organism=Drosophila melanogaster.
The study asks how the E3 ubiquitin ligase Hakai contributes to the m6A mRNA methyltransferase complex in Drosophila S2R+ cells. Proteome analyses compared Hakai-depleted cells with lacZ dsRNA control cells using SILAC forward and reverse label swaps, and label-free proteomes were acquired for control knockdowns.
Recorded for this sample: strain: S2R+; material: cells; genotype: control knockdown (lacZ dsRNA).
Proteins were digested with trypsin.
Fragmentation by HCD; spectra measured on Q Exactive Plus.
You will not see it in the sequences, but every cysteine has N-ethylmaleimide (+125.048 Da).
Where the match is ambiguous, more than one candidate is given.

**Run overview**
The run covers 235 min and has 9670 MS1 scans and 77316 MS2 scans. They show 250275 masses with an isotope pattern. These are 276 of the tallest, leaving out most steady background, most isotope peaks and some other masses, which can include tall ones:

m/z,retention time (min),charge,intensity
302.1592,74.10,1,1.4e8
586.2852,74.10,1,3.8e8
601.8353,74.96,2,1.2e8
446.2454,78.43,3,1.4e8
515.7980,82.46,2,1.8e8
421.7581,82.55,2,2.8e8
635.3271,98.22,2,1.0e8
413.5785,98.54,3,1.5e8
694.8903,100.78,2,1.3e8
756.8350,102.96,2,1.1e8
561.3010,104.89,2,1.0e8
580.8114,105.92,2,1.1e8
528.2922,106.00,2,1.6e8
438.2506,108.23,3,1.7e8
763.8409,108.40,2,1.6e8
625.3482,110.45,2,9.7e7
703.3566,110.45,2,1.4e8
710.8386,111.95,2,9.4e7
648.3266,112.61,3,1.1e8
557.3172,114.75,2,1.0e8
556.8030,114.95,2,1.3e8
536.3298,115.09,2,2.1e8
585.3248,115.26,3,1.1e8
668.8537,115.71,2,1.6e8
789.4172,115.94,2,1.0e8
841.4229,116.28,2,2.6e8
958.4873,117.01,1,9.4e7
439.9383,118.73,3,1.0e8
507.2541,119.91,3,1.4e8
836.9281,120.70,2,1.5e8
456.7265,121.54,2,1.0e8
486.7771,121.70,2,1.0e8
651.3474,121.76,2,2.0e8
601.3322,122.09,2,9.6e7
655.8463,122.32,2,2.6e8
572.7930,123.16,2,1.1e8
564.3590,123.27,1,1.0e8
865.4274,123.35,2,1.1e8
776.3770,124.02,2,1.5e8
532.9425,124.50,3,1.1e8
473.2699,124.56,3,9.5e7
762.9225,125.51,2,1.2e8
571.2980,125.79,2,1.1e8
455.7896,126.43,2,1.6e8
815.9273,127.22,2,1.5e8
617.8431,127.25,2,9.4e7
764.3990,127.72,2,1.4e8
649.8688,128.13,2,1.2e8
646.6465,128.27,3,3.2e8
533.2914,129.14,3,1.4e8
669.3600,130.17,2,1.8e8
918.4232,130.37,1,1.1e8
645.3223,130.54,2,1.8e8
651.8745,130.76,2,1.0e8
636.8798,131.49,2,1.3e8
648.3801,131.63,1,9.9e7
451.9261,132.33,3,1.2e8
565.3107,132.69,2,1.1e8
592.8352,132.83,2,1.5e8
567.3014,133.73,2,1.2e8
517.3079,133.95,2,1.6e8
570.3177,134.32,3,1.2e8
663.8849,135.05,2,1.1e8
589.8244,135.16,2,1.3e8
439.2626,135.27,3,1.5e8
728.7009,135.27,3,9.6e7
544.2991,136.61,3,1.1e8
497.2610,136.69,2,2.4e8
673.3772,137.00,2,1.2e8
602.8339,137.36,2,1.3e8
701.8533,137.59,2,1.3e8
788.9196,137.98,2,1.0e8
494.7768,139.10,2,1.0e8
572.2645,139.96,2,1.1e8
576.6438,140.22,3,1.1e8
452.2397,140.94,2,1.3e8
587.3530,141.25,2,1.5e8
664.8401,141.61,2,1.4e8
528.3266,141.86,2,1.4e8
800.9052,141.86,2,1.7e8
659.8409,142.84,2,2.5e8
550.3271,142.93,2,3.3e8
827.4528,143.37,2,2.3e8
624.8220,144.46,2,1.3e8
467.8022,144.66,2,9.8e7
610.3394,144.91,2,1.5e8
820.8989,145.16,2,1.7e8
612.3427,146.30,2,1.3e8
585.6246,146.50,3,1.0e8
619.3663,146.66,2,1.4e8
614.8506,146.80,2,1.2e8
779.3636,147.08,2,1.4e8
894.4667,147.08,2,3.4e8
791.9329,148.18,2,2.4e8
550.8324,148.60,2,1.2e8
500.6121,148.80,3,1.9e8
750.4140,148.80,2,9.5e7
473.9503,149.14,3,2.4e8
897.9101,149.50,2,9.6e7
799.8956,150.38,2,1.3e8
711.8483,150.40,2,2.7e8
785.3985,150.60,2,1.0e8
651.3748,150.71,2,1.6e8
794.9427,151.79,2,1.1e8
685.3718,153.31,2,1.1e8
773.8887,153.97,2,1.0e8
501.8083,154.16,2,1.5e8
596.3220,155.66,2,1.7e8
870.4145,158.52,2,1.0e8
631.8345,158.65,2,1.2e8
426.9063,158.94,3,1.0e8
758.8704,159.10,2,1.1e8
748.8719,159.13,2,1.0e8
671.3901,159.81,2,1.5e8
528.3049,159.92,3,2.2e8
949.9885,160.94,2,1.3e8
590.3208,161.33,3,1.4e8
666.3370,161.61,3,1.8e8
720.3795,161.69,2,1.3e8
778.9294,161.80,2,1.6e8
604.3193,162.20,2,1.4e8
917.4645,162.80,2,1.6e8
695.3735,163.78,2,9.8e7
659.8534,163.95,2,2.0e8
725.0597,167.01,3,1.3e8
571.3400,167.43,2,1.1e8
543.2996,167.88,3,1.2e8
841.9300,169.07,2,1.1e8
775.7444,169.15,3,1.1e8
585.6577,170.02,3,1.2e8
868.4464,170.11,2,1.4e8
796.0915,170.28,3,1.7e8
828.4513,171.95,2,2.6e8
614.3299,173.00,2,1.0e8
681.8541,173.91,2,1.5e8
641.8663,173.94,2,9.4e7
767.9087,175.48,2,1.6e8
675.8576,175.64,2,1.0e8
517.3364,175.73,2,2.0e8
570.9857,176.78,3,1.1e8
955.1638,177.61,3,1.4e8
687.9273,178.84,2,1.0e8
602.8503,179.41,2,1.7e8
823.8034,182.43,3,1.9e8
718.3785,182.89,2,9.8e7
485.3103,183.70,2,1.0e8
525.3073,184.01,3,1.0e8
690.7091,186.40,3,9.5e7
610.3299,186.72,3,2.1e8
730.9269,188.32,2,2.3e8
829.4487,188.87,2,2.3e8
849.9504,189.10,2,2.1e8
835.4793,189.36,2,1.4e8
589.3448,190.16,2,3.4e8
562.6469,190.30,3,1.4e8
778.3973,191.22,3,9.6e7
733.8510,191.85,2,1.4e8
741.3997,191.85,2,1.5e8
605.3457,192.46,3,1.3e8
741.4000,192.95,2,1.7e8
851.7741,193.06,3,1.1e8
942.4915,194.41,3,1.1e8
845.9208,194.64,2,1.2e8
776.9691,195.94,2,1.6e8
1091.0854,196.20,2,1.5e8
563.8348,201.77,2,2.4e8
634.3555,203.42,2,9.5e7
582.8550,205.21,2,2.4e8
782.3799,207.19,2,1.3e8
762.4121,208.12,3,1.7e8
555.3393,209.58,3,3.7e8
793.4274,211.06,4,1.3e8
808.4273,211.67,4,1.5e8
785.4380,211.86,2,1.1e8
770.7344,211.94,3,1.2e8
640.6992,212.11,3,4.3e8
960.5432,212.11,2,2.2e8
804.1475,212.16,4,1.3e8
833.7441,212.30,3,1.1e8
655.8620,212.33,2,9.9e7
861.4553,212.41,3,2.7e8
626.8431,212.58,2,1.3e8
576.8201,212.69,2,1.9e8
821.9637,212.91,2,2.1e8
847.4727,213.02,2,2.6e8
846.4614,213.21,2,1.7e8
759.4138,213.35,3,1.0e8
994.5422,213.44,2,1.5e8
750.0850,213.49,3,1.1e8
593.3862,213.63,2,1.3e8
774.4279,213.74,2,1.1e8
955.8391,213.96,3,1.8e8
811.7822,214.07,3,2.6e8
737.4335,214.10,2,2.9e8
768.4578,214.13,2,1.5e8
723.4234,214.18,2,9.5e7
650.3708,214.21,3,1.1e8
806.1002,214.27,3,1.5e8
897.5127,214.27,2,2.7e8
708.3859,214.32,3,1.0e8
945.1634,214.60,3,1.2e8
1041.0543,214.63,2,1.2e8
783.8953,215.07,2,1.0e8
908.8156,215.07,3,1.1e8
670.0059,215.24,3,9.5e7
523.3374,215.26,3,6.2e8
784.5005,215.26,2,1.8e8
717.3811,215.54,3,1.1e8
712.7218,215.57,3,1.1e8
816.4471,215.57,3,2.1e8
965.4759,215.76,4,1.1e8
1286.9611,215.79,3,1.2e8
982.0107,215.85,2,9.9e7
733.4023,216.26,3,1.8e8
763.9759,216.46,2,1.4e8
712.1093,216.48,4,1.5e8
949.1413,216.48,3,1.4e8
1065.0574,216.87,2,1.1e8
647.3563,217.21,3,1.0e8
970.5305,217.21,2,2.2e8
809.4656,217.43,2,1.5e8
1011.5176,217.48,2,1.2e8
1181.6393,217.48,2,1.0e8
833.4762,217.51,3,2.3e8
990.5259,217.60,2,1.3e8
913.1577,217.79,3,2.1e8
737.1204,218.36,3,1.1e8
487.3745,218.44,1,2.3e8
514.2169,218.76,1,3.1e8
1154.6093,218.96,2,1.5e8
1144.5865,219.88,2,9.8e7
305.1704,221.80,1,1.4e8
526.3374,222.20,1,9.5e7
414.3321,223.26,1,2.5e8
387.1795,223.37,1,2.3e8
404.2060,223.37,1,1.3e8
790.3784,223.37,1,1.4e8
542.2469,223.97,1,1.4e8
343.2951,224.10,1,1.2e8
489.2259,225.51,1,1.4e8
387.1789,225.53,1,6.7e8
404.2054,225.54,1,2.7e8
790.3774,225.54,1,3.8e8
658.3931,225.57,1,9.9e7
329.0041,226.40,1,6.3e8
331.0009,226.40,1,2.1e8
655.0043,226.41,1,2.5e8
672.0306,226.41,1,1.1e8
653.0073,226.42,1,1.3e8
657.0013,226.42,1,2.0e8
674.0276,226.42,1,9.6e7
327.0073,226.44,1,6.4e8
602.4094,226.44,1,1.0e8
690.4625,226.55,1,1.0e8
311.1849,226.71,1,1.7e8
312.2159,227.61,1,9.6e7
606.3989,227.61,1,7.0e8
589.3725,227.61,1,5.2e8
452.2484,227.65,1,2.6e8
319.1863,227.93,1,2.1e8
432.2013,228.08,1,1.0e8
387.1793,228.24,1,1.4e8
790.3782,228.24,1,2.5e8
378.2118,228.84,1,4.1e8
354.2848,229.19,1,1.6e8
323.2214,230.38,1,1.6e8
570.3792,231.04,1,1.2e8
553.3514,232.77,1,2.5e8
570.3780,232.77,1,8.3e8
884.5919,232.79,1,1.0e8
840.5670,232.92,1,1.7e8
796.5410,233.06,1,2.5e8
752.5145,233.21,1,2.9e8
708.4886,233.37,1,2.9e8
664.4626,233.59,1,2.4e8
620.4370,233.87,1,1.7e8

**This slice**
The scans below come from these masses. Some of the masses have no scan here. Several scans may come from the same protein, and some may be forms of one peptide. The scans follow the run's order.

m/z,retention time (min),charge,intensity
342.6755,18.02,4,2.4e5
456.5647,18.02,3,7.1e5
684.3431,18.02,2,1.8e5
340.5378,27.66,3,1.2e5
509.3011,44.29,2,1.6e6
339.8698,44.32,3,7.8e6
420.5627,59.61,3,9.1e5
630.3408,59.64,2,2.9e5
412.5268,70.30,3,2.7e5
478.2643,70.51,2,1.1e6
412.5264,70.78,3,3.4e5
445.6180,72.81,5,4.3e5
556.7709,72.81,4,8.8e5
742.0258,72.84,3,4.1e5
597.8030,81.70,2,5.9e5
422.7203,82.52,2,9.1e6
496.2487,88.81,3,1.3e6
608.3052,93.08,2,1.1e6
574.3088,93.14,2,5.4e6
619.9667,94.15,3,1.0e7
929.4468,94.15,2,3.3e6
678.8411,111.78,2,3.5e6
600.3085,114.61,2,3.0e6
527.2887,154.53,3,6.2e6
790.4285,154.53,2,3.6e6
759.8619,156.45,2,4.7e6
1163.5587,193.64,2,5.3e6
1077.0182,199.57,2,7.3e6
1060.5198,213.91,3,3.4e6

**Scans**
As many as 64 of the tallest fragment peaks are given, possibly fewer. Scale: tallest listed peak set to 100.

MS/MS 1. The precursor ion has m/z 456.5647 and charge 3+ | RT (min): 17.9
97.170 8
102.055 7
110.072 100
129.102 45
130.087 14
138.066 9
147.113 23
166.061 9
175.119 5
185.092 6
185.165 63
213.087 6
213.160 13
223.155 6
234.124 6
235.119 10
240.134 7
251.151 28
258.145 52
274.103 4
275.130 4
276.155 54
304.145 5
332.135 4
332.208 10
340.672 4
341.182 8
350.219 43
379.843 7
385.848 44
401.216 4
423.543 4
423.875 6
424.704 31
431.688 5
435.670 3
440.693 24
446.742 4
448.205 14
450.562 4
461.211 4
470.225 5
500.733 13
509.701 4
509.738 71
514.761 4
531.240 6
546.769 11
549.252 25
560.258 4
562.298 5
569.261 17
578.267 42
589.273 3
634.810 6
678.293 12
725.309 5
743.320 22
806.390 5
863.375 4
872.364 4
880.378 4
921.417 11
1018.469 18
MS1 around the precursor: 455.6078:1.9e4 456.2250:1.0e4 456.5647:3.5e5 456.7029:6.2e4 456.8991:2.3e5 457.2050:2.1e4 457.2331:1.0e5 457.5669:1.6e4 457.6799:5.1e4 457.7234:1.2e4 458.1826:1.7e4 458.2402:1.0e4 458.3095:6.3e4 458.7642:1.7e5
Candidate sequences: {"VLHPDKETGDEK": "confident, 99%"}
From: RE14391p (Sec63, Q9VS57)
Fragment matches:
110.072 → imm H
509.738 → y9++
185.165 → a2
276.155 → y2
258.145 → y2-H2O
129.102 → y1-H2O
385.848 → y10+++
350.219 → b3
578.267 → y10++
251.151 → int LH
549.252 → y5
147.113 → y1
1018.469 → y9
569.261 → y10-H2O++
130.087 → y1-NH3
448.205 → y4
500.733 → y9-H2O++
213.160 → b2
678.293 → y6
921.417 → y8
546.769 → b10++
235.119 → int HP
332.208 → b3-H2O
341.182 → int PDK
102.055 → imm E
213.087 → int PD
531.240 → y5-H2O
423.875 → y11+++ isotope
634.810 → y11++
185.092 → int PD-CO
223.155 → int LH-CO
806.390 → y7
470.225 → int PDKE
562.298 → b5
450.562 → p-H2O+++
274.103 → int TGD
461.211 → y8++
423.543 → y11+++
275.130 → y5++
401.216 → b7-H2O++

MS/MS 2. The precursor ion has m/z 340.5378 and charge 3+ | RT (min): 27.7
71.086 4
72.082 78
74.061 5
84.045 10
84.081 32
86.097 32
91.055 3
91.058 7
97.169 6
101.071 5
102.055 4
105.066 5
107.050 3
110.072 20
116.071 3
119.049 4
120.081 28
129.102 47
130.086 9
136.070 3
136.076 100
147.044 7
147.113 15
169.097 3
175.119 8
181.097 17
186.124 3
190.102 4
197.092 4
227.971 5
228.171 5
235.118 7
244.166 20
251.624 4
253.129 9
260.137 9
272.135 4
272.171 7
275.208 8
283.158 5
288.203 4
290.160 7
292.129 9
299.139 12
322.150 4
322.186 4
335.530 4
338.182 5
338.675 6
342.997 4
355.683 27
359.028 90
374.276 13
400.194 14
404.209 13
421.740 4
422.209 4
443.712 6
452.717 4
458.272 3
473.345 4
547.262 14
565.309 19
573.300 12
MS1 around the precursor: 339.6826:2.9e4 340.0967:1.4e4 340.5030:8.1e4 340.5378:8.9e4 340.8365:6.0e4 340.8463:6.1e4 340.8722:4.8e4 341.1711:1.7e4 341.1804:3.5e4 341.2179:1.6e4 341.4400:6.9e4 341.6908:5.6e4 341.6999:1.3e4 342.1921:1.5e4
Candidate sequences: {"DRQFVVKK": "confident, 99%"}
From: RE14391p (Sec63, Q9VS57)
Fragment matches:
72.082 → imm V
129.102 → y1-H2O
84.081 → imm K-NH3
120.081 → imm F
147.113 → y1
400.194 → b3
547.262 → b4
374.276 → y3
84.045 → imm Q-NH3
130.086 → y1-NH3
275.208 → y2
101.071 → imm Q
74.061 → y1++
473.345 → y4
272.135 → b2

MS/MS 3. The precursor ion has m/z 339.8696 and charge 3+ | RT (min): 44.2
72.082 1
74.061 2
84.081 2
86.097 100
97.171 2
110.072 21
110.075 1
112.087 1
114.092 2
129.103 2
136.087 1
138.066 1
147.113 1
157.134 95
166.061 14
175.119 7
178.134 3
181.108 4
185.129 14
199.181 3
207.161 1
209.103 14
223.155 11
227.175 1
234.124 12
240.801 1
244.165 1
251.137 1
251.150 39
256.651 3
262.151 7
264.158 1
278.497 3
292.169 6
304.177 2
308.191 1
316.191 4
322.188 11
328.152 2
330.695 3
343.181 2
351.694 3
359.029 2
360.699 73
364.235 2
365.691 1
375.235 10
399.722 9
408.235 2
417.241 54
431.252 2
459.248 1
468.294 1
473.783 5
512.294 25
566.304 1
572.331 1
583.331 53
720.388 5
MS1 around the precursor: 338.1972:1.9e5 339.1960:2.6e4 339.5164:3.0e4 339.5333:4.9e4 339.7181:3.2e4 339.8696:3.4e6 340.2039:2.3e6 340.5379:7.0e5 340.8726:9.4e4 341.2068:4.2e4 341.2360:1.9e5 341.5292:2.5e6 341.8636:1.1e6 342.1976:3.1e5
Candidate sequences: {"AILHAHLSR": "confident, 99%"}
From: RE14391p (Sec63, Q9VS57)
Fragment matches:
86.097 → imm L/I
157.134 → a2
360.699 → y6++
417.241 → y7++
583.331 → y5
251.150 → int LH
512.294 → y4
110.072 → imm H
185.129 → b2
209.103 → int HA
223.155 → int LH-CO
322.188 → b6++
375.235 → y3
175.119 → y1
262.151 → y2
292.169 → y5++
473.783 → y8++
720.388 → y6
181.108 → int HA-CO
316.191 → y8+++
256.651 → y4++
199.181 → int IL-CO
278.497 → y7+++
351.694 → y6-H2O++
364.235 → int ILH
408.235 → y7-H2O++
240.801 → y6+++
459.248 → int LHAH
566.304 → y5-NH3
112.087 → imm R-NH3
227.175 → int IL

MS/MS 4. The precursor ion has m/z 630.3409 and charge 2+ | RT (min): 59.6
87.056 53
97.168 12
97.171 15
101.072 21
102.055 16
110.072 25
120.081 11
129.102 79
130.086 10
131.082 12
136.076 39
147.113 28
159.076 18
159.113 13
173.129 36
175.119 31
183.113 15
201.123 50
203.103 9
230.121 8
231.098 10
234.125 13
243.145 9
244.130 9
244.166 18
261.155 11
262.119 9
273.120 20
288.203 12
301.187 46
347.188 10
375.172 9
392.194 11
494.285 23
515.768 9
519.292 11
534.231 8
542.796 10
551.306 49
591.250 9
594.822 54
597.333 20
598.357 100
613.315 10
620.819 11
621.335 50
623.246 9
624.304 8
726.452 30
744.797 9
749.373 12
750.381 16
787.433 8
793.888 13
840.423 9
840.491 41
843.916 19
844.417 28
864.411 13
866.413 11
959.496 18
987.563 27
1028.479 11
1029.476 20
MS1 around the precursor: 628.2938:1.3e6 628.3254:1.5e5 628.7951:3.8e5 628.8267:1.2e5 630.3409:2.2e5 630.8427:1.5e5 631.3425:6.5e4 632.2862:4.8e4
Candidate sequences: {"ASNFNKPSIGPK": "confident, 99%"}
From: Transgelin (Chd64, Q9VZI1)
Fragment matches:
598.357 → y6
129.102 → y1-H2O
594.822 → y11++
87.056 → imm N
201.123 → int SI
621.335 → p-H2O++
551.306 → y10++
301.187 → y3
840.491 → y8
173.129 → int SI-CO
726.452 → y7
147.113 → y1
987.563 → y9
494.285 → y9++
273.120 → b3
159.076 → b2
244.166 → y2
959.496 → b9
183.113 → int SI-H2O
234.125 → int NF-CO
131.082 → a2
120.081 → imm F
130.086 → y1-NH3
542.796 → y10-NH3++
243.145 → int NK
262.119 → int NF
534.231 → b5

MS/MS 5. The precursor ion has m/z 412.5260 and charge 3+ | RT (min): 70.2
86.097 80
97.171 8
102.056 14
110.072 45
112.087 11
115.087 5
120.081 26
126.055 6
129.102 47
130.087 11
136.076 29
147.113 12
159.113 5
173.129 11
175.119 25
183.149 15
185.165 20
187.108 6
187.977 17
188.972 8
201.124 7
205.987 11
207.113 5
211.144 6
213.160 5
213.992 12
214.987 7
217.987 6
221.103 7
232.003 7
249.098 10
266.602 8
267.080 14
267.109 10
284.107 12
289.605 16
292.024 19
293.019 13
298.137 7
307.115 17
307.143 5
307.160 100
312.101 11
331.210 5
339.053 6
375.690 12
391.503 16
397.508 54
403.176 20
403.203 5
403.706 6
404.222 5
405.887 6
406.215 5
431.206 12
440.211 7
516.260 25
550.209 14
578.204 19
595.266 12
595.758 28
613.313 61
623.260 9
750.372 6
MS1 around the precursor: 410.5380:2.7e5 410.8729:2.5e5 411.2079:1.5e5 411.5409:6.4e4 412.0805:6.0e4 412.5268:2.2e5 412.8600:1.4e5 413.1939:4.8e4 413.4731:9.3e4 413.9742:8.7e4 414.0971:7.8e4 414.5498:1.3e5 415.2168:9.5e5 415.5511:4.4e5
Candidate sequences: {"CKEHPLCR": "confident, 99%"}
From: RE14391p (Sec63, Q9VS57)
Fragment matches:
307.160 → y4++
86.097 → imm L/I
613.313 → y4
110.072 → imm H
516.260 → y3
175.119 → y1
403.176 → y2
102.056 → imm E
431.206 → y6-H2O++
375.690 → y5++
595.266 → a4
112.087 → imm R-NH3
623.260 → b4
440.211 → y6++
750.372 → y5

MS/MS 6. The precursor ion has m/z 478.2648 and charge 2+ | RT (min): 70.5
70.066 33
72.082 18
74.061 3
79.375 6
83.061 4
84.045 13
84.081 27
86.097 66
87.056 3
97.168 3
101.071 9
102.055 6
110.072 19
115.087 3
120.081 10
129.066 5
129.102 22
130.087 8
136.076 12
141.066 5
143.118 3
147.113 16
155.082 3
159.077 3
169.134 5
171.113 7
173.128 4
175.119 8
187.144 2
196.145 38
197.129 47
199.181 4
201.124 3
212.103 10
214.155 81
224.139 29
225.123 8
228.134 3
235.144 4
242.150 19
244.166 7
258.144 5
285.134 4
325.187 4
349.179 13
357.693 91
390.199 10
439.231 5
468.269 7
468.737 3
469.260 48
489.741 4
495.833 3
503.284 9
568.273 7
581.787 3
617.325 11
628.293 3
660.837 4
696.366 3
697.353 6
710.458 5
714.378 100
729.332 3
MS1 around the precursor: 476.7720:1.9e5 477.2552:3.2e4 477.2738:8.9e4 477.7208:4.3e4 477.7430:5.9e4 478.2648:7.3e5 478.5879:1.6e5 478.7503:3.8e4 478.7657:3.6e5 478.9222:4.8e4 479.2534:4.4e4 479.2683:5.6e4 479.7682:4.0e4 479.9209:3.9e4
Candidate sequences: {"QLPNLNEK": "confident, 99%"}
From: RE14391p (Sec63, Q9VS57)
Fragment matches:
714.378 → y6
357.693 → y6++
214.155 → a2
86.097 → imm L/I
469.260 → p-H2O++
70.066 → imm P
224.139 → b2-H2O
84.081 → imm K-NH3
129.102 → y1-H2O
242.150 → b2
147.113 → y1
84.045 → imm E-H2O
349.179 → y6-NH3++
617.325 → y5
212.103 → int PN
390.199 → y3
101.071 → a1
503.284 → y4
130.087 → y1-NH3
225.123 → b2-NH3
568.273 → int PNLNE
102.055 → imm E
697.353 → y6-NH3
439.231 → int PNLN
258.144 → y2-H2O
325.187 → int LPN
696.366 → y6-H2O
228.134 → int NL
87.056 → imm N

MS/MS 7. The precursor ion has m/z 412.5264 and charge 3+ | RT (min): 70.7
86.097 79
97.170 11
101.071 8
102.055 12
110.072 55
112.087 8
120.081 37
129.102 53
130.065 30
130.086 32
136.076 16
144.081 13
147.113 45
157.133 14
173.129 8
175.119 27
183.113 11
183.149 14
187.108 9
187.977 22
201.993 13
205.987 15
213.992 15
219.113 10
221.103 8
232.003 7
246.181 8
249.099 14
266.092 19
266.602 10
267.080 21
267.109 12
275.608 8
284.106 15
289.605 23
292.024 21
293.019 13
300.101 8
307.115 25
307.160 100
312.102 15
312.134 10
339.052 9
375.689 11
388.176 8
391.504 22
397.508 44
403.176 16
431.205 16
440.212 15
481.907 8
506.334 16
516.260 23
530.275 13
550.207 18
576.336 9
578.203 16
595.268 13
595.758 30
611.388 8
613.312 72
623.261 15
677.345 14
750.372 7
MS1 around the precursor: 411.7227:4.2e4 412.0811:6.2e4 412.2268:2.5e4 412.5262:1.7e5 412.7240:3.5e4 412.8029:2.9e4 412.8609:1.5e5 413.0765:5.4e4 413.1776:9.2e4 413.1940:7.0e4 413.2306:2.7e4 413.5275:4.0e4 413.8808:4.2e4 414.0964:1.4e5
The same precursor as scan 5 and at about the same time. Shared peaks include scan 5's y1, y2, y3, y4, y4++, y5, y5++ and y6++.
Candidate sequences: {"CKEHPLCR": "confident, 99%"}
From: RE14391p (Sec63, Q9VS57)
Fragment matches:
307.160 → y4++
86.097 → imm L/I
613.312 → y4
110.072 → imm H
175.119 → y1
516.260 → y3
403.176 → y2
431.205 → y6-H2O++
623.261 → b4
440.212 → y6++
595.268 → a4
102.055 → imm E
375.689 → y5++
312.134 → b4++
112.087 → imm R-NH3
750.372 → y5

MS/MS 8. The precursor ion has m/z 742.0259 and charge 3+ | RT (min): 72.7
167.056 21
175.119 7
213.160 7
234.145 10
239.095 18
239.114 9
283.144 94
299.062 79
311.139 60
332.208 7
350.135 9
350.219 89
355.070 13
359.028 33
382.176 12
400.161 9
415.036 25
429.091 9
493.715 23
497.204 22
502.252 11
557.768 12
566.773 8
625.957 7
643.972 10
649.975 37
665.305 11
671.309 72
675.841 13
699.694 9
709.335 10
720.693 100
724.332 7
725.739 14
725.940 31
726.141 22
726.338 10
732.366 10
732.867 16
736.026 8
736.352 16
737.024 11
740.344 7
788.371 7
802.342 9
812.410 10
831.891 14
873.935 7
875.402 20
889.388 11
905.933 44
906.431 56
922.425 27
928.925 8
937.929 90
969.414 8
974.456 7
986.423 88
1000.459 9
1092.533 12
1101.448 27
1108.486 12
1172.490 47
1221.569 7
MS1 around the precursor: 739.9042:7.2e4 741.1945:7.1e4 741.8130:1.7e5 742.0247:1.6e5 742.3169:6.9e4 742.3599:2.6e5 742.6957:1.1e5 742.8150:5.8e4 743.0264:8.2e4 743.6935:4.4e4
Against scan 1, this peptide measures about 856.38 Da heavier. The peaks in common include scan 1's b2 and b3. Moved by the same mass, divided by the ion's charge: that scan's y9++ to 937.929 (y16++ here), y10+++ to 671.309 (y17+++ here).
Candidate sequences: {"VLHPDKETGDEKSFM(+15.99)M(+15.99)LSK": "confident, 99%"}
From: RE14391p (Sec63, Q9VS57)
Fragment matches:
720.693 → p-CH4SO+++
937.929 → y16++
350.219 → b3
671.309 → y17+++
906.431 → y16-CH4SO++ isotope
905.933 → y16-CH4SO++
875.402 → y7
736.352 → p-NH3+++
831.891 → y14++
557.768 → y9-H2O++
1092.533 → b10
502.252 → y8++
234.145 → y2
928.925 → y16-H2O++
566.773 → y9++
736.026 → p-H2O+++
332.208 → b3-H2O
788.371 → y6
213.160 → b2
1221.569 → b11
Looks chimeric with: FYADPSNSGSYM(+15.99)K/2 at m/z 741.81, with b2 311.139, b3 382.176, b4 497.204, y7 802.342, y9 986.423, y10 1101.448, y11 1172.490

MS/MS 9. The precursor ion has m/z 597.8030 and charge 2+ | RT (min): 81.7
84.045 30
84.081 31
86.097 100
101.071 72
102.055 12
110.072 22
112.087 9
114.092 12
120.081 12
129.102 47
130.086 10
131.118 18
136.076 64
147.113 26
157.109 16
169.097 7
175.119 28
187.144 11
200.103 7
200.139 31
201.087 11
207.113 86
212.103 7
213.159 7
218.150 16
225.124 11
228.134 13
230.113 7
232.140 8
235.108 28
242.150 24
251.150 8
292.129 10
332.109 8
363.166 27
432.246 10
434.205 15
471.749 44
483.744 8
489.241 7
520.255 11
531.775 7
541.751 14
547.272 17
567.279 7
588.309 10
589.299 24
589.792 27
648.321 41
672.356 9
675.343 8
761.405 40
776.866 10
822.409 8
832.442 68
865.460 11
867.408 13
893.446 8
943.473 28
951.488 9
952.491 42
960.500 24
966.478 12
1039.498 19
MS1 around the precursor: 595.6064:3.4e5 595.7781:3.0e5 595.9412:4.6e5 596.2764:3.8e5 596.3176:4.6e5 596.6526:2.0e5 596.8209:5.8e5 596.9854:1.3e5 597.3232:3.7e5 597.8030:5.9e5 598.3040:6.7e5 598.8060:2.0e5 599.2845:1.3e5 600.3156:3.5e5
Candidate sequences: {"AYQALTDDVAK": "confident, 99%"}
From: RE14391p (Sec63, Q9VS57)
Fragment matches:
86.097 → imm L/I
207.113 → a2
101.071 → imm Q
832.442 → y8
136.076 → imm Y
129.102 → y1-H2O
471.749 → y9-H2O++
648.321 → y6
761.405 → y7
84.081 → imm K-NH3
200.139 → y2-H2O
84.045 → imm Q-NH3
235.108 → b2
943.473 → y9-NH3
363.166 → b3
147.113 → y1
960.500 → y9
547.272 → y5
218.150 → y2
434.205 → b4
432.246 → y4
130.086 → y1-NH3
292.129 → int YQ
332.109 → int TDD
200.103 → int QA

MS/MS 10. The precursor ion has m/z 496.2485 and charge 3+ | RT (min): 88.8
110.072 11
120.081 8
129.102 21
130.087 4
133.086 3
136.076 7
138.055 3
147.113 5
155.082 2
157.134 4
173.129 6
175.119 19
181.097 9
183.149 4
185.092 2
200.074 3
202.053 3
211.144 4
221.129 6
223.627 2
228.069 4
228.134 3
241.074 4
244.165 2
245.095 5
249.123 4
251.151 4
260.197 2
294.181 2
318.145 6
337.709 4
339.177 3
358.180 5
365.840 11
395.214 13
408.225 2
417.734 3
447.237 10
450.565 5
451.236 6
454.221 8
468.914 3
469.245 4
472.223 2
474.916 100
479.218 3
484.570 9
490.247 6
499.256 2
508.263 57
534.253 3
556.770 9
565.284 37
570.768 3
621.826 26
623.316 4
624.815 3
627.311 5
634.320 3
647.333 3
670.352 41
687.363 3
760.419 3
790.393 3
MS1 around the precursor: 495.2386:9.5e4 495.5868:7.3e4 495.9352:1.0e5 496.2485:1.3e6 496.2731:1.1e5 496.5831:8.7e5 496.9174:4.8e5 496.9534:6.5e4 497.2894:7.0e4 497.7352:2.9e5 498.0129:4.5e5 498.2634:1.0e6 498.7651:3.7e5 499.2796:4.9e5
Candidate sequences: {"M(+15.99)PLNPETLERDR": "confident, 99%"}
From: RE14391p (Sec63, Q9VS57)
Fragment matches:
474.916 → p-CH4SO+++
508.263 → y8++
670.352 → y11++
565.284 → y9++
621.826 → y10++
175.119 → y1
395.214 → y6++
447.237 → y11+++
181.097 → b2-CH4SO
556.770 → y9-NH3++
490.247 → p-H2O+++
245.095 → b2
358.180 → b3
634.320 → b6-CH4SO
294.181 → b3-CH4SO
472.223 → b4
499.256 → y8-H2O++
223.627 → y3++
408.225 → b4-CH4SO

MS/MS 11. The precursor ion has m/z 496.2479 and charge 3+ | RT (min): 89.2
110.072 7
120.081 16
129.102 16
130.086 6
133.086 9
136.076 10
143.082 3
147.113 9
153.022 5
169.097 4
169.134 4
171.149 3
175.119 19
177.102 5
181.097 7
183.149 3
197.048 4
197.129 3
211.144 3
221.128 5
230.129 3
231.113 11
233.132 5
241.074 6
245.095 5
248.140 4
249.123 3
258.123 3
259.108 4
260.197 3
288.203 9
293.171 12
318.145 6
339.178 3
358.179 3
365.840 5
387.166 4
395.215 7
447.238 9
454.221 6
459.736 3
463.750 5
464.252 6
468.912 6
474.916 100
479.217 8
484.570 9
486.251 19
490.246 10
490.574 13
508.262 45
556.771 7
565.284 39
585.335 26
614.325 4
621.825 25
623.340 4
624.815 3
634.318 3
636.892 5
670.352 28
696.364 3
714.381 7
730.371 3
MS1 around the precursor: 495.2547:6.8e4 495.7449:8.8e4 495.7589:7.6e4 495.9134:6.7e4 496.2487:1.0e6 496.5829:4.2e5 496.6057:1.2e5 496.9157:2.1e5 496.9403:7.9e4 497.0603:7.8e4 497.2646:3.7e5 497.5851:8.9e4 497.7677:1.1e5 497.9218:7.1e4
Same precursor as scan 10 and at about the same time. The peaks in common include scan 10's b3, y1, y6++, y8++, y9++, y10++, y11++ and y11+++.
Candidate sequences: {"M(+15.99)PLNPETLERDR": "confident, 99%"}
From: RE14391p (Sec63, Q9VS57)
Fragment matches:
474.916 → p-CH4SO+++
508.262 → y8++
565.284 → y9++
670.352 → y11++
621.825 → y10++
175.119 → y1
490.574 → p-NH3+++
490.246 → p-H2O+++
447.238 → y11+++
556.771 → y9-NH3++
181.097 → b2-CH4SO
395.215 → y6++
245.095 → b2
634.318 → b6-CH4SO
358.179 → b3
459.736 → y7++

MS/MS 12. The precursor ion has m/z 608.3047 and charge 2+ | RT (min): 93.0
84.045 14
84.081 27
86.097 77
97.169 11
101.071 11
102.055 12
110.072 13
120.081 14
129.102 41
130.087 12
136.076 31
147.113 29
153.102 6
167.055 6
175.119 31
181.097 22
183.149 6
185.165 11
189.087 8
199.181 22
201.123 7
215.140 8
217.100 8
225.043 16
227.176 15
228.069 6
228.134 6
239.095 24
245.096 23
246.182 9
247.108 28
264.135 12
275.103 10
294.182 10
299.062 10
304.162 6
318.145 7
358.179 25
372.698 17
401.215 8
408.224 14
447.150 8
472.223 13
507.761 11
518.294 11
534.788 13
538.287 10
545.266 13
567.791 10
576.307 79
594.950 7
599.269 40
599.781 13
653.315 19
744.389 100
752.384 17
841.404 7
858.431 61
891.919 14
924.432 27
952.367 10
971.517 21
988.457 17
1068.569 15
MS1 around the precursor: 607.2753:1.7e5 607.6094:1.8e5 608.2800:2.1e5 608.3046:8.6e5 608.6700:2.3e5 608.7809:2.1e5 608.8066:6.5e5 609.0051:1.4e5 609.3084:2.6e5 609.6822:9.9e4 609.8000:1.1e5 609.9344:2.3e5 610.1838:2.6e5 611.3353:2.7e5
Relative to scan 11, this peptide measures about 271.13 Da lighter. Shared peaks include scan 11's b2, b3 and y1. Shifted by that mass, divided by the ion's charge: that scan's y8++ to 372.698 (y6++ here), y11++ to 534.788 (y9++ here).
Candidate sequences: {"M(+15.99)PLNPETLER": "confident, 99%"}
From: RE14391p (Sec63, Q9VS57)
Fragment matches:
744.389 → y6
576.307 → p-CH4SO++
86.097 → imm L/I
858.431 → y7
175.119 → y1
358.179 → b3
245.096 → b2
181.097 → b2-CH4SO
971.517 → y8
372.698 → y6++
1068.569 → y9
84.045 → imm E-H2O
408.224 → b4-CH4SO
472.223 → b4
534.788 → y9++
102.055 → imm E
518.294 → y4
294.182 → b3-CH4SO
217.100 → a2
841.404 → y7-NH3
304.162 → y2

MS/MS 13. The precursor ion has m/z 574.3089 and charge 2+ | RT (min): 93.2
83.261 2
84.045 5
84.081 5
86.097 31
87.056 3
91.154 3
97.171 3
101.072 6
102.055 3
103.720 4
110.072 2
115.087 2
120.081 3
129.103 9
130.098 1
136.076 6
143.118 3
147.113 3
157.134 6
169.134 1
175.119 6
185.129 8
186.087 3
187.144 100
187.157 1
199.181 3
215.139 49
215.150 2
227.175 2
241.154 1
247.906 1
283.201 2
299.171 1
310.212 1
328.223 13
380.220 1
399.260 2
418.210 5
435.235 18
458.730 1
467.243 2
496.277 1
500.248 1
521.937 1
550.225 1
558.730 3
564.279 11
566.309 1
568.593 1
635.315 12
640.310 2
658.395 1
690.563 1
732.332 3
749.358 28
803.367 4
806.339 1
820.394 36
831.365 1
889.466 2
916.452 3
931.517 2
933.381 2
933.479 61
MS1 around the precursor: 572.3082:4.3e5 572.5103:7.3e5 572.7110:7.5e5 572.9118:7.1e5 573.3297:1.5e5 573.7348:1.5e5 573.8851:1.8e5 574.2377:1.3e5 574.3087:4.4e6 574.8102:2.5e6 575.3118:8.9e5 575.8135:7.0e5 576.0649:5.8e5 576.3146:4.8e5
Candidate sequences: {"TILANAEPYR": "confident, 99%"}
From: RE14391p (Sec63, Q9VS57)
Fragment matches:
187.144 → a2
933.479 → y8
215.139 → b2
820.394 → y7
86.097 → imm L/I
749.358 → y6
435.235 → y3
328.223 → b3
635.315 → y5
564.279 → y4
185.129 → int LA
175.119 → y1
157.134 → int LA-CO
136.076 → imm Y
418.210 → y3-NH3
84.045 → imm E-H2O
803.367 → y7-NH3
916.452 → y8-NH3
732.332 → y6-NH3
87.056 → imm N
102.055 → imm E
199.181 → int IL-CO
186.087 → int AN
227.175 → int IL
467.243 → y8++
399.260 → b4
299.171 → int LAN
458.730 → y8-NH3++
310.212 → b3-H2O
496.277 → b5-NH3

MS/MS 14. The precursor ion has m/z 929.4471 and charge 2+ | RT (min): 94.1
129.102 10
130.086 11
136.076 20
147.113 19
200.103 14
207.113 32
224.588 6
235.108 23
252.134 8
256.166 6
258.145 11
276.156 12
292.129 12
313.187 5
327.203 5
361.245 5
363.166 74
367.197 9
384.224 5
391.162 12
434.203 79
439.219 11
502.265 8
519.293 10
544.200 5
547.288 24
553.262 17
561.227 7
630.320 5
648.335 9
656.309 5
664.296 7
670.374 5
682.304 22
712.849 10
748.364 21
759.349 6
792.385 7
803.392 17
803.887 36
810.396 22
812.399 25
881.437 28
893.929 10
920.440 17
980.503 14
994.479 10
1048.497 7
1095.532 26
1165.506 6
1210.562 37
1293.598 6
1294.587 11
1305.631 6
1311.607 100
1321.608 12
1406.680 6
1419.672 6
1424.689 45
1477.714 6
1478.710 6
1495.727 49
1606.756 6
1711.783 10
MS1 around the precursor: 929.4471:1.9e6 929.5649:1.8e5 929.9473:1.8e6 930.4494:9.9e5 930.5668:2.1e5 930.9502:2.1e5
Relative to scan 9, the neutral mass is about 663.29 Da heavier. Shared peaks include that scan's b2, b3, b4 and y1. Shifted by that mass: scan 9's y2 to 881.437 (y7 here), y4 to 1095.532 (y9 here), y5 to 1210.562 (y10 here), y6 to 1311.607 (y11 here), y7 to 1424.689 (y12 here).
Candidate sequences: {"AYQALTDDVAKENYEK": "confident, 99%"}
From: RE14391p (Sec63, Q9VS57)
Fragment matches:
1311.607 → y11
434.203 → b4
363.166 → b3
1495.727 → y13
1424.689 → y12
1210.562 → y10
803.887 → y14-NH3++
207.113 → a2
881.437 → y7
1095.532 → y9
812.399 → y14++
547.288 → b5
235.108 → b2
682.304 → y5
810.396 → y6
748.364 → y13++
136.076 → imm Y
147.113 → y1
803.392 → y14-H2O++
553.262 → y4
920.440 → p-H2O++
980.503 → y8
200.103 → int QA
292.129 → int YQ
276.156 → y2
1294.587 → y11-NH3
258.145 → y2-H2O
130.086 → y1-NH3
439.219 → y3
712.849 → y12++
129.102 → y1-H2O
1711.783 → b15
893.929 → y15++
519.293 → a5
648.335 → b6
792.385 → y6-H2O
1048.497 → b10
664.296 → y5-H2O
1406.680 → y12-H2O
1305.631 → b12
1293.598 → y11-H2O
1478.710 → y13-NH3
1477.714 → y13-H2O
1606.756 → y14-NH3
1419.672 → b13
630.320 → b6-H2O
656.309 → y11++
313.187 → int QAL

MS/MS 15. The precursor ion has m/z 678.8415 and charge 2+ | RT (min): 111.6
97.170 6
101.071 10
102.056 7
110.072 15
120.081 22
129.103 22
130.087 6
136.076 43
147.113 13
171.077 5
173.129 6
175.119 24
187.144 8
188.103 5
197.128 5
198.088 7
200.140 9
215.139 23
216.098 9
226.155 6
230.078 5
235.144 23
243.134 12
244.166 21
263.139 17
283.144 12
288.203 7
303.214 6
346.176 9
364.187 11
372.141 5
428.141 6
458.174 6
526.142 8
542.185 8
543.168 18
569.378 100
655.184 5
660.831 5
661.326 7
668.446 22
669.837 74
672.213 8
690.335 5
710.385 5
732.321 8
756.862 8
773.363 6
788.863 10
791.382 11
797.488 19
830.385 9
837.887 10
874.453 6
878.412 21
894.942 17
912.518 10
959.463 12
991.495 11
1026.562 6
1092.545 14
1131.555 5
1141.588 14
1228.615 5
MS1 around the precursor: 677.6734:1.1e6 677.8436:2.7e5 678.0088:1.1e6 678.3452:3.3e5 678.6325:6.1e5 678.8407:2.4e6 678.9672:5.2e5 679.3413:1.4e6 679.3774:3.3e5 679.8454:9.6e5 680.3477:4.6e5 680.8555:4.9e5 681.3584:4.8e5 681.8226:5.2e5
Candidate sequences: {"QSDNDEVPALIR": "confident, 99%"}
From: RE14391p (Sec63, Q9VS57)
Fragment matches:
569.378 → y5
669.837 → p-H2O++
175.119 → y1
668.446 → y6
797.488 → y7
543.168 → b5-NH3
1141.588 → y10
101.071 → a1
912.518 → y8
216.098 → b2
542.185 → b5-H2O
672.213 → b6-NH3
198.088 → b2-H2O
102.056 → imm E
288.203 → y2
1026.562 → y9
428.141 → b4-NH3
230.078 → int DN
197.128 → int VP
1228.615 → y11
188.103 → a2

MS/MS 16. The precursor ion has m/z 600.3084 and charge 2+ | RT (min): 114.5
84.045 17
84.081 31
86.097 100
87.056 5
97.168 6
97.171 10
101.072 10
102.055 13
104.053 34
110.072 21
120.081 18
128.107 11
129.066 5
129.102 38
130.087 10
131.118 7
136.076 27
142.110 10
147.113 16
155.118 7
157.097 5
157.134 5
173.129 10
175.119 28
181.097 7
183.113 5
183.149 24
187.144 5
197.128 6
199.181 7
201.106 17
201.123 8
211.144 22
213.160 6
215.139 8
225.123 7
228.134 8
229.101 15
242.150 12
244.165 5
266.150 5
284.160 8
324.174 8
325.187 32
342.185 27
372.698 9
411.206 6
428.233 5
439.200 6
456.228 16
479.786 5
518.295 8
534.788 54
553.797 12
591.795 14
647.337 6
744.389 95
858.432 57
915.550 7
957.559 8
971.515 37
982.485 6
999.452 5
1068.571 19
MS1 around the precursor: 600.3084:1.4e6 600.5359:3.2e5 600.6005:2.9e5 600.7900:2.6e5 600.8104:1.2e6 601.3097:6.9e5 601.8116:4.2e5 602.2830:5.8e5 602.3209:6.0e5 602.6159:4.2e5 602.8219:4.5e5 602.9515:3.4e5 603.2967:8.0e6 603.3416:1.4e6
Relative to scan 12, this peptide measures about 15.99 Da lighter. The peaks in common include scan 12's y1, y4, y6, y6++, y7, y8, y9 and y9++. Shifted by that mass: that scan's b2 to 229.101, b3 to 342.185, b4 to 456.228.
Candidate sequences: {"MPLNPETLER": "confident, 99%"}
From: RE14391p (Sec63, Q9VS57)
Fragment matches:
86.097 → imm L/I
744.389 → y6
858.432 → y7
534.788 → y9++
971.515 → y8
104.053 → imm M
325.187 → int PLN
175.119 → y1
342.185 → b3
183.149 → int PL-CO
211.144 → int PL
1068.571 → y9
84.045 → imm E-H2O
201.106 → a2
456.228 → b4
229.101 → b2
591.795 → p-NH3++
102.055 → imm E
372.698 → y6++
518.295 → y4
324.174 → y5++
228.134 → int LN
215.139 → int TL
647.337 → y5
197.128 → int TL-H2O
439.200 → b4-NH3
187.144 → int TL-CO
428.233 → a4
87.056 → imm N

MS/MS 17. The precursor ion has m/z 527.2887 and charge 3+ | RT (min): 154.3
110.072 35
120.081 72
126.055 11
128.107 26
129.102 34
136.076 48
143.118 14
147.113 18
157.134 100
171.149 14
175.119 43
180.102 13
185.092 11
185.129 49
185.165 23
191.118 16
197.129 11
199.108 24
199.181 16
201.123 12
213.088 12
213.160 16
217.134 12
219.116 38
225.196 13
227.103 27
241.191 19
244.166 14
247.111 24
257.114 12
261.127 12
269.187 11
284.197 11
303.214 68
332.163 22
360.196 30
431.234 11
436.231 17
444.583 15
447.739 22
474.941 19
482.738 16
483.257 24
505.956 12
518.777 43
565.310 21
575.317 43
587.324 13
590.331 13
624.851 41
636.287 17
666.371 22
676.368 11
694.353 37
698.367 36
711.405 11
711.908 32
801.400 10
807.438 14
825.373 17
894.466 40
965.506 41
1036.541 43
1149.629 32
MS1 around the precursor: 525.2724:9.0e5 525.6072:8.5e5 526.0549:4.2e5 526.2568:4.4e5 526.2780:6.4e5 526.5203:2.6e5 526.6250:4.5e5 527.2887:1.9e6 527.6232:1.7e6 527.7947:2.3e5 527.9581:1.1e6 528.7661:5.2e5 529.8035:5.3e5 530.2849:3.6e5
Candidate sequences: {"ALM(+15.99)VLAASLEFDKR": "confident, 99%"}
From: RE14391p (Sec63, Q9VS57)
Fragment matches:
157.134 → a2
120.081 → imm F
303.214 → y2
185.129 → b2
518.777 → y9++
575.317 → y10++
1036.541 → y9
175.119 → y1
965.506 → y8
624.851 → y11++
894.466 → y7
219.116 → int M(+15.99)V-CO
694.353 → y5
698.367 → y12++
1149.629 → y10
360.196 → int LM(+15.99)V
247.111 → int M(+15.99)V
483.257 → y8++
185.165 → int VL-CO
447.739 → y7++
332.163 → b3
666.371 → y12-CH4SO++
565.310 → y4
213.160 → int VL
807.438 → y6
201.123 → int SL
505.956 → p-CH4SO+++
261.127 → int LM(+15.99)
431.234 → b4
284.197 → int VLA

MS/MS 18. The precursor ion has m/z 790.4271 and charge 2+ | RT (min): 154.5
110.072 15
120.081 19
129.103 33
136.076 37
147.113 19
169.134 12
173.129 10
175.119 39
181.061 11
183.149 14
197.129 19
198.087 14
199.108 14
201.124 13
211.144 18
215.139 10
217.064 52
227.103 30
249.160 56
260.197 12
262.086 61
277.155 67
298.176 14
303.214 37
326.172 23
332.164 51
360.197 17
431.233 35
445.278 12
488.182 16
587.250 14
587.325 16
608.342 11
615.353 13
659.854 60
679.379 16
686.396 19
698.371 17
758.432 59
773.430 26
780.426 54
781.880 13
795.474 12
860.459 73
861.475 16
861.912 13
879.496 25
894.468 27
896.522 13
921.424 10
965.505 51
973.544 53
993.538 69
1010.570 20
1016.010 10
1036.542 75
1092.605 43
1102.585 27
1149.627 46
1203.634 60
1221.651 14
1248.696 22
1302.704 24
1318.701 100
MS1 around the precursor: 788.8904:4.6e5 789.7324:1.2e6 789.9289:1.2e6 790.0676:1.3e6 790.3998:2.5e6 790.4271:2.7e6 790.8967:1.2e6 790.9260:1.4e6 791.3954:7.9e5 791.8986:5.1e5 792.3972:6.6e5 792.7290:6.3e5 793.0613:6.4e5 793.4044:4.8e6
The same neutral mass as scan 17, in a different charge state and at about the same time. Shared peaks include scan 17's b4, y1, y2, y7, y8, y9, y10 and y12++.
Candidate sequences: {"ALM(+15.99)VLAASLEFDKR": "confident, 99%"}
From: RE14391p (Sec63, Q9VS57)
Fragment matches:
1036.542 → y9
758.432 → p-CH4SO++
332.164 → b3
965.505 → y8
1149.627 → y10
175.119 → y1
303.214 → y2
431.233 → b4
894.468 → y7
773.430 → b8
1248.696 → y11
686.396 → b7
120.081 → imm F
698.371 → y12++
615.353 → b6
Looks chimeric with: YLVTELSSVNINAR/2 at m/z 789.93, with b2 277.155, y3 360.197, y5 587.325, y8 860.459, y9 973.544, y10 1102.585, y11 1203.634, y12 1302.704

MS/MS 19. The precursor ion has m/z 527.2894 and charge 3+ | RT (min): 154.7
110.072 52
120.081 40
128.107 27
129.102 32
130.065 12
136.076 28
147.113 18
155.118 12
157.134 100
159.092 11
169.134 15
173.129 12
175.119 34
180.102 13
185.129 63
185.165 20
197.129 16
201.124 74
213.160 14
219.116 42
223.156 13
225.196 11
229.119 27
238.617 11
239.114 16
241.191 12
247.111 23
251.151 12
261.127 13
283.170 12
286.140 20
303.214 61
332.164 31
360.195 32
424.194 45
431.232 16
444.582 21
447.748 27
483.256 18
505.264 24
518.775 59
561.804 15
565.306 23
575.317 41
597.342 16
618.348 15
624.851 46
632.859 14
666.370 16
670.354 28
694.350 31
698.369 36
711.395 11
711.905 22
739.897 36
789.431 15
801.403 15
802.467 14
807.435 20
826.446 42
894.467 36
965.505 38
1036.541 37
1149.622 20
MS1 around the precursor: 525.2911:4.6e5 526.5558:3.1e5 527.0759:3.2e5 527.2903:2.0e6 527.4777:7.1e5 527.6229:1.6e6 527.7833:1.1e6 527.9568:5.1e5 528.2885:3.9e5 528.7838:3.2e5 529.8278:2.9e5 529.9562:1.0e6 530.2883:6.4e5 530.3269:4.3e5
The same precursor as scan 17 and at about the same time. Recurring here: scan 17's y8, y8++, y9, y9++, y10, y10++, y11++ and y12++.
Candidate sequences: {"ALM(+15.99)VLAASLEFDKR": "confident, 99%"}
From: RE14391p (Sec63, Q9VS57)
Fragment matches:
157.134 → a2
201.124 → int SL
185.129 → b2
303.214 → y2
518.775 → y9++
624.851 → y11++
219.116 → int M(+15.99)V-CO
575.317 → y10++
120.081 → imm F
965.505 → y8
1036.541 → y9
698.369 → y12++
894.467 → y7
175.119 → y1
360.195 → int LM(+15.99)V
694.350 → y5
332.164 → b3
565.306 → y4
247.111 → int M(+15.99)V
807.435 → y6
1149.622 → y10
185.165 → int VL-CO
483.256 → y8++
431.232 → b4
666.370 → y12-CH4SO++
597.342 → b6-H2O
789.431 → y6-H2O
213.160 → int VL
261.127 → int LM(+15.99)
173.129 → int SL-CO

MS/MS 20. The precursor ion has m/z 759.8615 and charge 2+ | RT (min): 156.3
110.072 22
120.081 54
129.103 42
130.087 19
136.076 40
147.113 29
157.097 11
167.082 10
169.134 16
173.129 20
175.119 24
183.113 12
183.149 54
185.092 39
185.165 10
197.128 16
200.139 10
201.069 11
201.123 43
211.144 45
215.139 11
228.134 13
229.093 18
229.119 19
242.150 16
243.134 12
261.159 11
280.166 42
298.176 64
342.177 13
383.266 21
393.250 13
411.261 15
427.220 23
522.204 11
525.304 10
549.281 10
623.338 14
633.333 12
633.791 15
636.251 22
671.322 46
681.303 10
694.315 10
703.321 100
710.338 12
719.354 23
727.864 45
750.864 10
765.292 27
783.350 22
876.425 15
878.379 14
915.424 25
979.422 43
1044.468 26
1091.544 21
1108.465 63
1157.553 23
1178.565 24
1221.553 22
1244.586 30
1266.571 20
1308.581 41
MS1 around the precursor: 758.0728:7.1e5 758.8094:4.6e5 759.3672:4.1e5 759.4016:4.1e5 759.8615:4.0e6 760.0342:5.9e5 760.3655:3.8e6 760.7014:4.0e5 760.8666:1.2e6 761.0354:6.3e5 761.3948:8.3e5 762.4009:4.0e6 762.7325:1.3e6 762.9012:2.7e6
Candidate sequences: {"LPSIETIENCM(+15.99)K": "confident, 99%"}
From: RE14391p (Sec63, Q9VS57)
Fragment matches:
703.321 → y11++
298.176 → b3
1108.465 → y8
183.149 → a2
671.322 → y11-CH4SO++
211.144 → b2
727.864 → p-CH4SO++
201.123 → int SI
979.422 → y7
129.103 → y1-H2O
280.166 → b3-H2O
1308.581 → y10
185.092 → int PS
1244.586 → y10-CH4SO
147.113 → y1
765.292 → y5
1044.468 → y8-CH4SO
915.424 → y7-CH4SO
427.220 → int PSIE
1157.553 → y9-CH4SO
636.251 → y4
1221.553 → y9
383.266 → a4
173.129 → int SI-CO
130.087 → y1-NH3
197.128 → int TI-H2O
411.261 → b4
878.379 → y6
623.338 → b6-H2O
393.250 → b4-H2O
243.134 → int IE
183.113 → int SI-H2O
157.097 → int PS-CO
215.139 → int TI
522.204 → y3
694.315 → y11-H2O++
750.864 → p-H2O++
167.082 → int PS-H2O

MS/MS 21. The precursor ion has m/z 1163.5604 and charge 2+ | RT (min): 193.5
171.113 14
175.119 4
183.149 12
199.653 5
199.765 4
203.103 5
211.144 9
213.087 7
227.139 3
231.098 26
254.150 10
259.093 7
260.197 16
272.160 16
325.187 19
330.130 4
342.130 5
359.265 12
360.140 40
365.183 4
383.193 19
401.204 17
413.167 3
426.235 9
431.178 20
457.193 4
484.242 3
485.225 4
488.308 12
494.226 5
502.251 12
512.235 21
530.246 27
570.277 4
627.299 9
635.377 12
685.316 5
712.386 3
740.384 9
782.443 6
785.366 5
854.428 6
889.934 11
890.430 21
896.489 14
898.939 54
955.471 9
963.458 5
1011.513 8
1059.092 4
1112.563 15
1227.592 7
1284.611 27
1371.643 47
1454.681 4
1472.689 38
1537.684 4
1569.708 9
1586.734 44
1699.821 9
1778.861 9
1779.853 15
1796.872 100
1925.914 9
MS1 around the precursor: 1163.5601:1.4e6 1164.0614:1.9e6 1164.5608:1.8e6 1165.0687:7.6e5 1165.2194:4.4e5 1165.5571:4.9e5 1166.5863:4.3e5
Candidate sequences: {"AVTEEPINTSGDTDNFFEVLK": "confident, 99%"}
From: Transgelin (Chd64, Q9VZI1)
Fragment matches:
1796.872 → y16
898.939 → y16++
1371.643 → y12
1586.734 → y14
360.140 → int TEE
1472.689 → y13
1284.611 → y11
530.246 → b5
231.098 → int TE
512.235 → b5-H2O
890.430 → y16-NH3++
383.193 → b4-H2O
325.187 → int PIN
401.204 → b4
272.160 → b3
260.197 → y2
1779.853 → y16-NH3
1112.563 → y9
896.489 → y7
171.113 → b2
502.251 → a5
635.377 → y5
183.149 → int PI-CO
488.308 → y4
359.265 → y3
889.934 → y16-H2O++
254.150 → b3-H2O
1569.708 → y14-NH3
426.235 → int PINT
1778.861 → y16-H2O
1925.914 → y17
740.384 → b7
211.144 → int PI
627.299 → b6
955.471 → b9
1699.821 → y15
1011.513 → y8
213.087 → int TE-H2O
1227.592 → y10
259.093 → int EE
782.443 → y6
854.428 → b8
342.130 → int TEE-H2O
963.458 → y17++
203.103 → int TE-CO
1454.681 → y13-H2O
457.193 → int TEEP
712.386 → a7

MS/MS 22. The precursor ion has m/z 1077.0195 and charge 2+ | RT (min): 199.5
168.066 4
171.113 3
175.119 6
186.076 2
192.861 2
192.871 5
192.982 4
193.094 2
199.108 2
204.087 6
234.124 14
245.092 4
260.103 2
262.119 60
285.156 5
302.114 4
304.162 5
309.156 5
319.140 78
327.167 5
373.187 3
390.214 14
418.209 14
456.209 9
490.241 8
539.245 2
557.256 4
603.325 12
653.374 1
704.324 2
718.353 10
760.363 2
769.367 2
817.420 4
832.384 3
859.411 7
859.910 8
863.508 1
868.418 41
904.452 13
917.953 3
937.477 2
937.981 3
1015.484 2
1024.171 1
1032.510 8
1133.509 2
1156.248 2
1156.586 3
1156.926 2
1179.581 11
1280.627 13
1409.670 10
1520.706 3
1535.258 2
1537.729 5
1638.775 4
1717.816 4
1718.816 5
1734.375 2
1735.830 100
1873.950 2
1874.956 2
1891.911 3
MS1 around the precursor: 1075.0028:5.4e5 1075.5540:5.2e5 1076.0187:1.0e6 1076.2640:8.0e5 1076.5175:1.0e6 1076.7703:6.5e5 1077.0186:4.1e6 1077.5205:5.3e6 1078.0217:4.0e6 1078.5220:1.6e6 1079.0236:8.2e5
Candidate sequences: {"NFGVPTQETFQSVDLWER": "confident, 99%"}
From: Transgelin (Chd64, Q9VZI1)
Fragment matches:
1735.830 → y14
319.140 → b3
262.119 → b2
868.418 → y14++
234.124 → a2
418.209 → b4
390.214 → a4
904.452 → y7
1280.627 → y10
603.325 → y4
1179.581 → y9
718.353 → y5
1409.670 → y11
456.209 → int PTQE
1032.510 → y8
490.241 → y3
859.910 → y14-NH3++
859.411 → y14-H2O++
175.119 → y1
304.162 → y2
1718.816 → y14-NH3
1537.729 → y12
309.156 → int PTQ-H2O
327.167 → int PTQ
1638.775 → y13
817.420 → y6
1717.816 → y14-H2O
302.114 → b3-NH3
245.092 → b2-NH3
557.256 → int PTQET
171.113 → int PT-CO
917.953 → y15++
1891.911 → y16
1520.706 → y12-NH3
760.363 → y12-H2O++
199.108 → int PT
1015.484 → y8-NH3
769.367 → y12++
704.324 → int PTQETF

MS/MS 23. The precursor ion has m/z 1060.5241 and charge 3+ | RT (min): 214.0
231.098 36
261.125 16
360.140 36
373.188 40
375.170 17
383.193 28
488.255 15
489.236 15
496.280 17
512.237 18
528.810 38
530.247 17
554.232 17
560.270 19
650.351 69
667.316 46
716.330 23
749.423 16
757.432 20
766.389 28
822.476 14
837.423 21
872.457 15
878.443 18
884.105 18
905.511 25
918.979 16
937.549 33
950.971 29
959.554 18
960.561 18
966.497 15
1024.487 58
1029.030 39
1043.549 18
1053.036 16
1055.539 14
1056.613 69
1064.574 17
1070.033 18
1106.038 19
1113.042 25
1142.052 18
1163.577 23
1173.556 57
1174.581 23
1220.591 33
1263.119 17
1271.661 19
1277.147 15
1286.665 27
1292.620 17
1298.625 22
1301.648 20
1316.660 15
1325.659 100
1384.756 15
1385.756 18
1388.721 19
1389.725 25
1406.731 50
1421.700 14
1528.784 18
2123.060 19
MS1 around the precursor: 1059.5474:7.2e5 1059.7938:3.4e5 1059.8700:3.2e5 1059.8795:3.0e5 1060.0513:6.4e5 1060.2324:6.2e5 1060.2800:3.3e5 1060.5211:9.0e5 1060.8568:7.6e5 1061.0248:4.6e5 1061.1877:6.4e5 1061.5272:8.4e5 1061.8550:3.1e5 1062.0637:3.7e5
Candidate sequences: {"AVTEEPINTSGDTDNFFEVLKDGVILCK": "probable, 90%"}
From: Transgelin (Chd64, Q9VZI1)
Fragment matches:
1325.659 → y23++
1024.487 → b10-H2O
360.140 → int TEE
1220.591 → y21++
383.193 → b4-H2O
1113.042 → y19++
1163.577 → y20++
757.432 → y6
512.237 → b5-H2O
375.170 → y2
530.247 → b5
872.457 → y7
1277.147 → y22++
1316.660 → y23-H2O++
488.255 → y3

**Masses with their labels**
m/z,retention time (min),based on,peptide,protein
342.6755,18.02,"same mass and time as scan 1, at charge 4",VLHPDKETGDEK,Sec63
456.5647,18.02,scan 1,VLHPDKETGDEK,Sec63
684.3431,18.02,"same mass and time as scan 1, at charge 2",VLHPDKETGDEK,Sec63
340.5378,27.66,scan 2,DRQFVVKK,Sec63
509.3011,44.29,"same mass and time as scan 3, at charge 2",AILHAHLSR,Sec63
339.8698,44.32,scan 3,AILHAHLSR,Sec63
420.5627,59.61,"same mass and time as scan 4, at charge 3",ASNFNKPSIGPK,Chd64
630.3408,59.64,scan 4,ASNFNKPSIGPK,Chd64
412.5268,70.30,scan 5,CKEHPLCR,Sec63
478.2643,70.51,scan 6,QLPNLNEK,Sec63
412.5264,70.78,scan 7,CKEHPLCR,Sec63
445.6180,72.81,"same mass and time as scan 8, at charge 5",VLHPDKETGDEKSFM(+15.99)M(+15.99)LSK,Sec63
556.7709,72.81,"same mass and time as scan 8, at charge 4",VLHPDKETGDEKSFM(+15.99)M(+15.99)LSK,Sec63
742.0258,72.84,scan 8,VLHPDKETGDEKSFM(+15.99)M(+15.99)LSK,Sec63
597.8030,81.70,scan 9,AYQALTDDVAK,Sec63
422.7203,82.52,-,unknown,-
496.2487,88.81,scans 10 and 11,M(+15.99)PLNPETLERDR,Sec63
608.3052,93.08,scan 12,M(+15.99)PLNPETLER,Sec63
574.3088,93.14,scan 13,TILANAEPYR,Sec63
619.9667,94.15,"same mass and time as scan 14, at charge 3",AYQALTDDVAKENYEK,Sec63
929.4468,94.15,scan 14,AYQALTDDVAKENYEK,Sec63
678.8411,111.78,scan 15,QSDNDEVPALIR,Sec63
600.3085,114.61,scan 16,MPLNPETLER,Sec63
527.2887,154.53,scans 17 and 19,ALM(+15.99)VLAASLEFDKR,Sec63
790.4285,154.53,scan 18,ALM(+15.99)VLAASLEFDKR,Sec63
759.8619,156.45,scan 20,LPSIETIENCM(+15.99)K,Sec63
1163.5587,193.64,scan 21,AVTEEPINTSGDTDNFFEVLK,Chd64
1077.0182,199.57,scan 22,NFGVPTQETFQSVDLWER,Chd64
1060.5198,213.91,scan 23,AVTEEPINTSGDTDNFFEVLKDGVILCK,Chd64

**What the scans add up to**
- Scans 1, 2, 3, 5, 6, 7, 8, 9, 10, 11, 12, 13, 14, 15, 16, 17, 18, 19 and 20: 14 peptides of RE14391p (Sec63, Q9VS57). These scans cover residues 60-69, 131-165, 248-261, 270-297, 305-331 and 358-369 of its 753 residues.
- Scans 4, 21, 22 and 23: 4 peptides of Transgelin (Chd64, Q9VZI1). These scans cover residues 37-64, 99-116 and 133-144 of its 188 residues.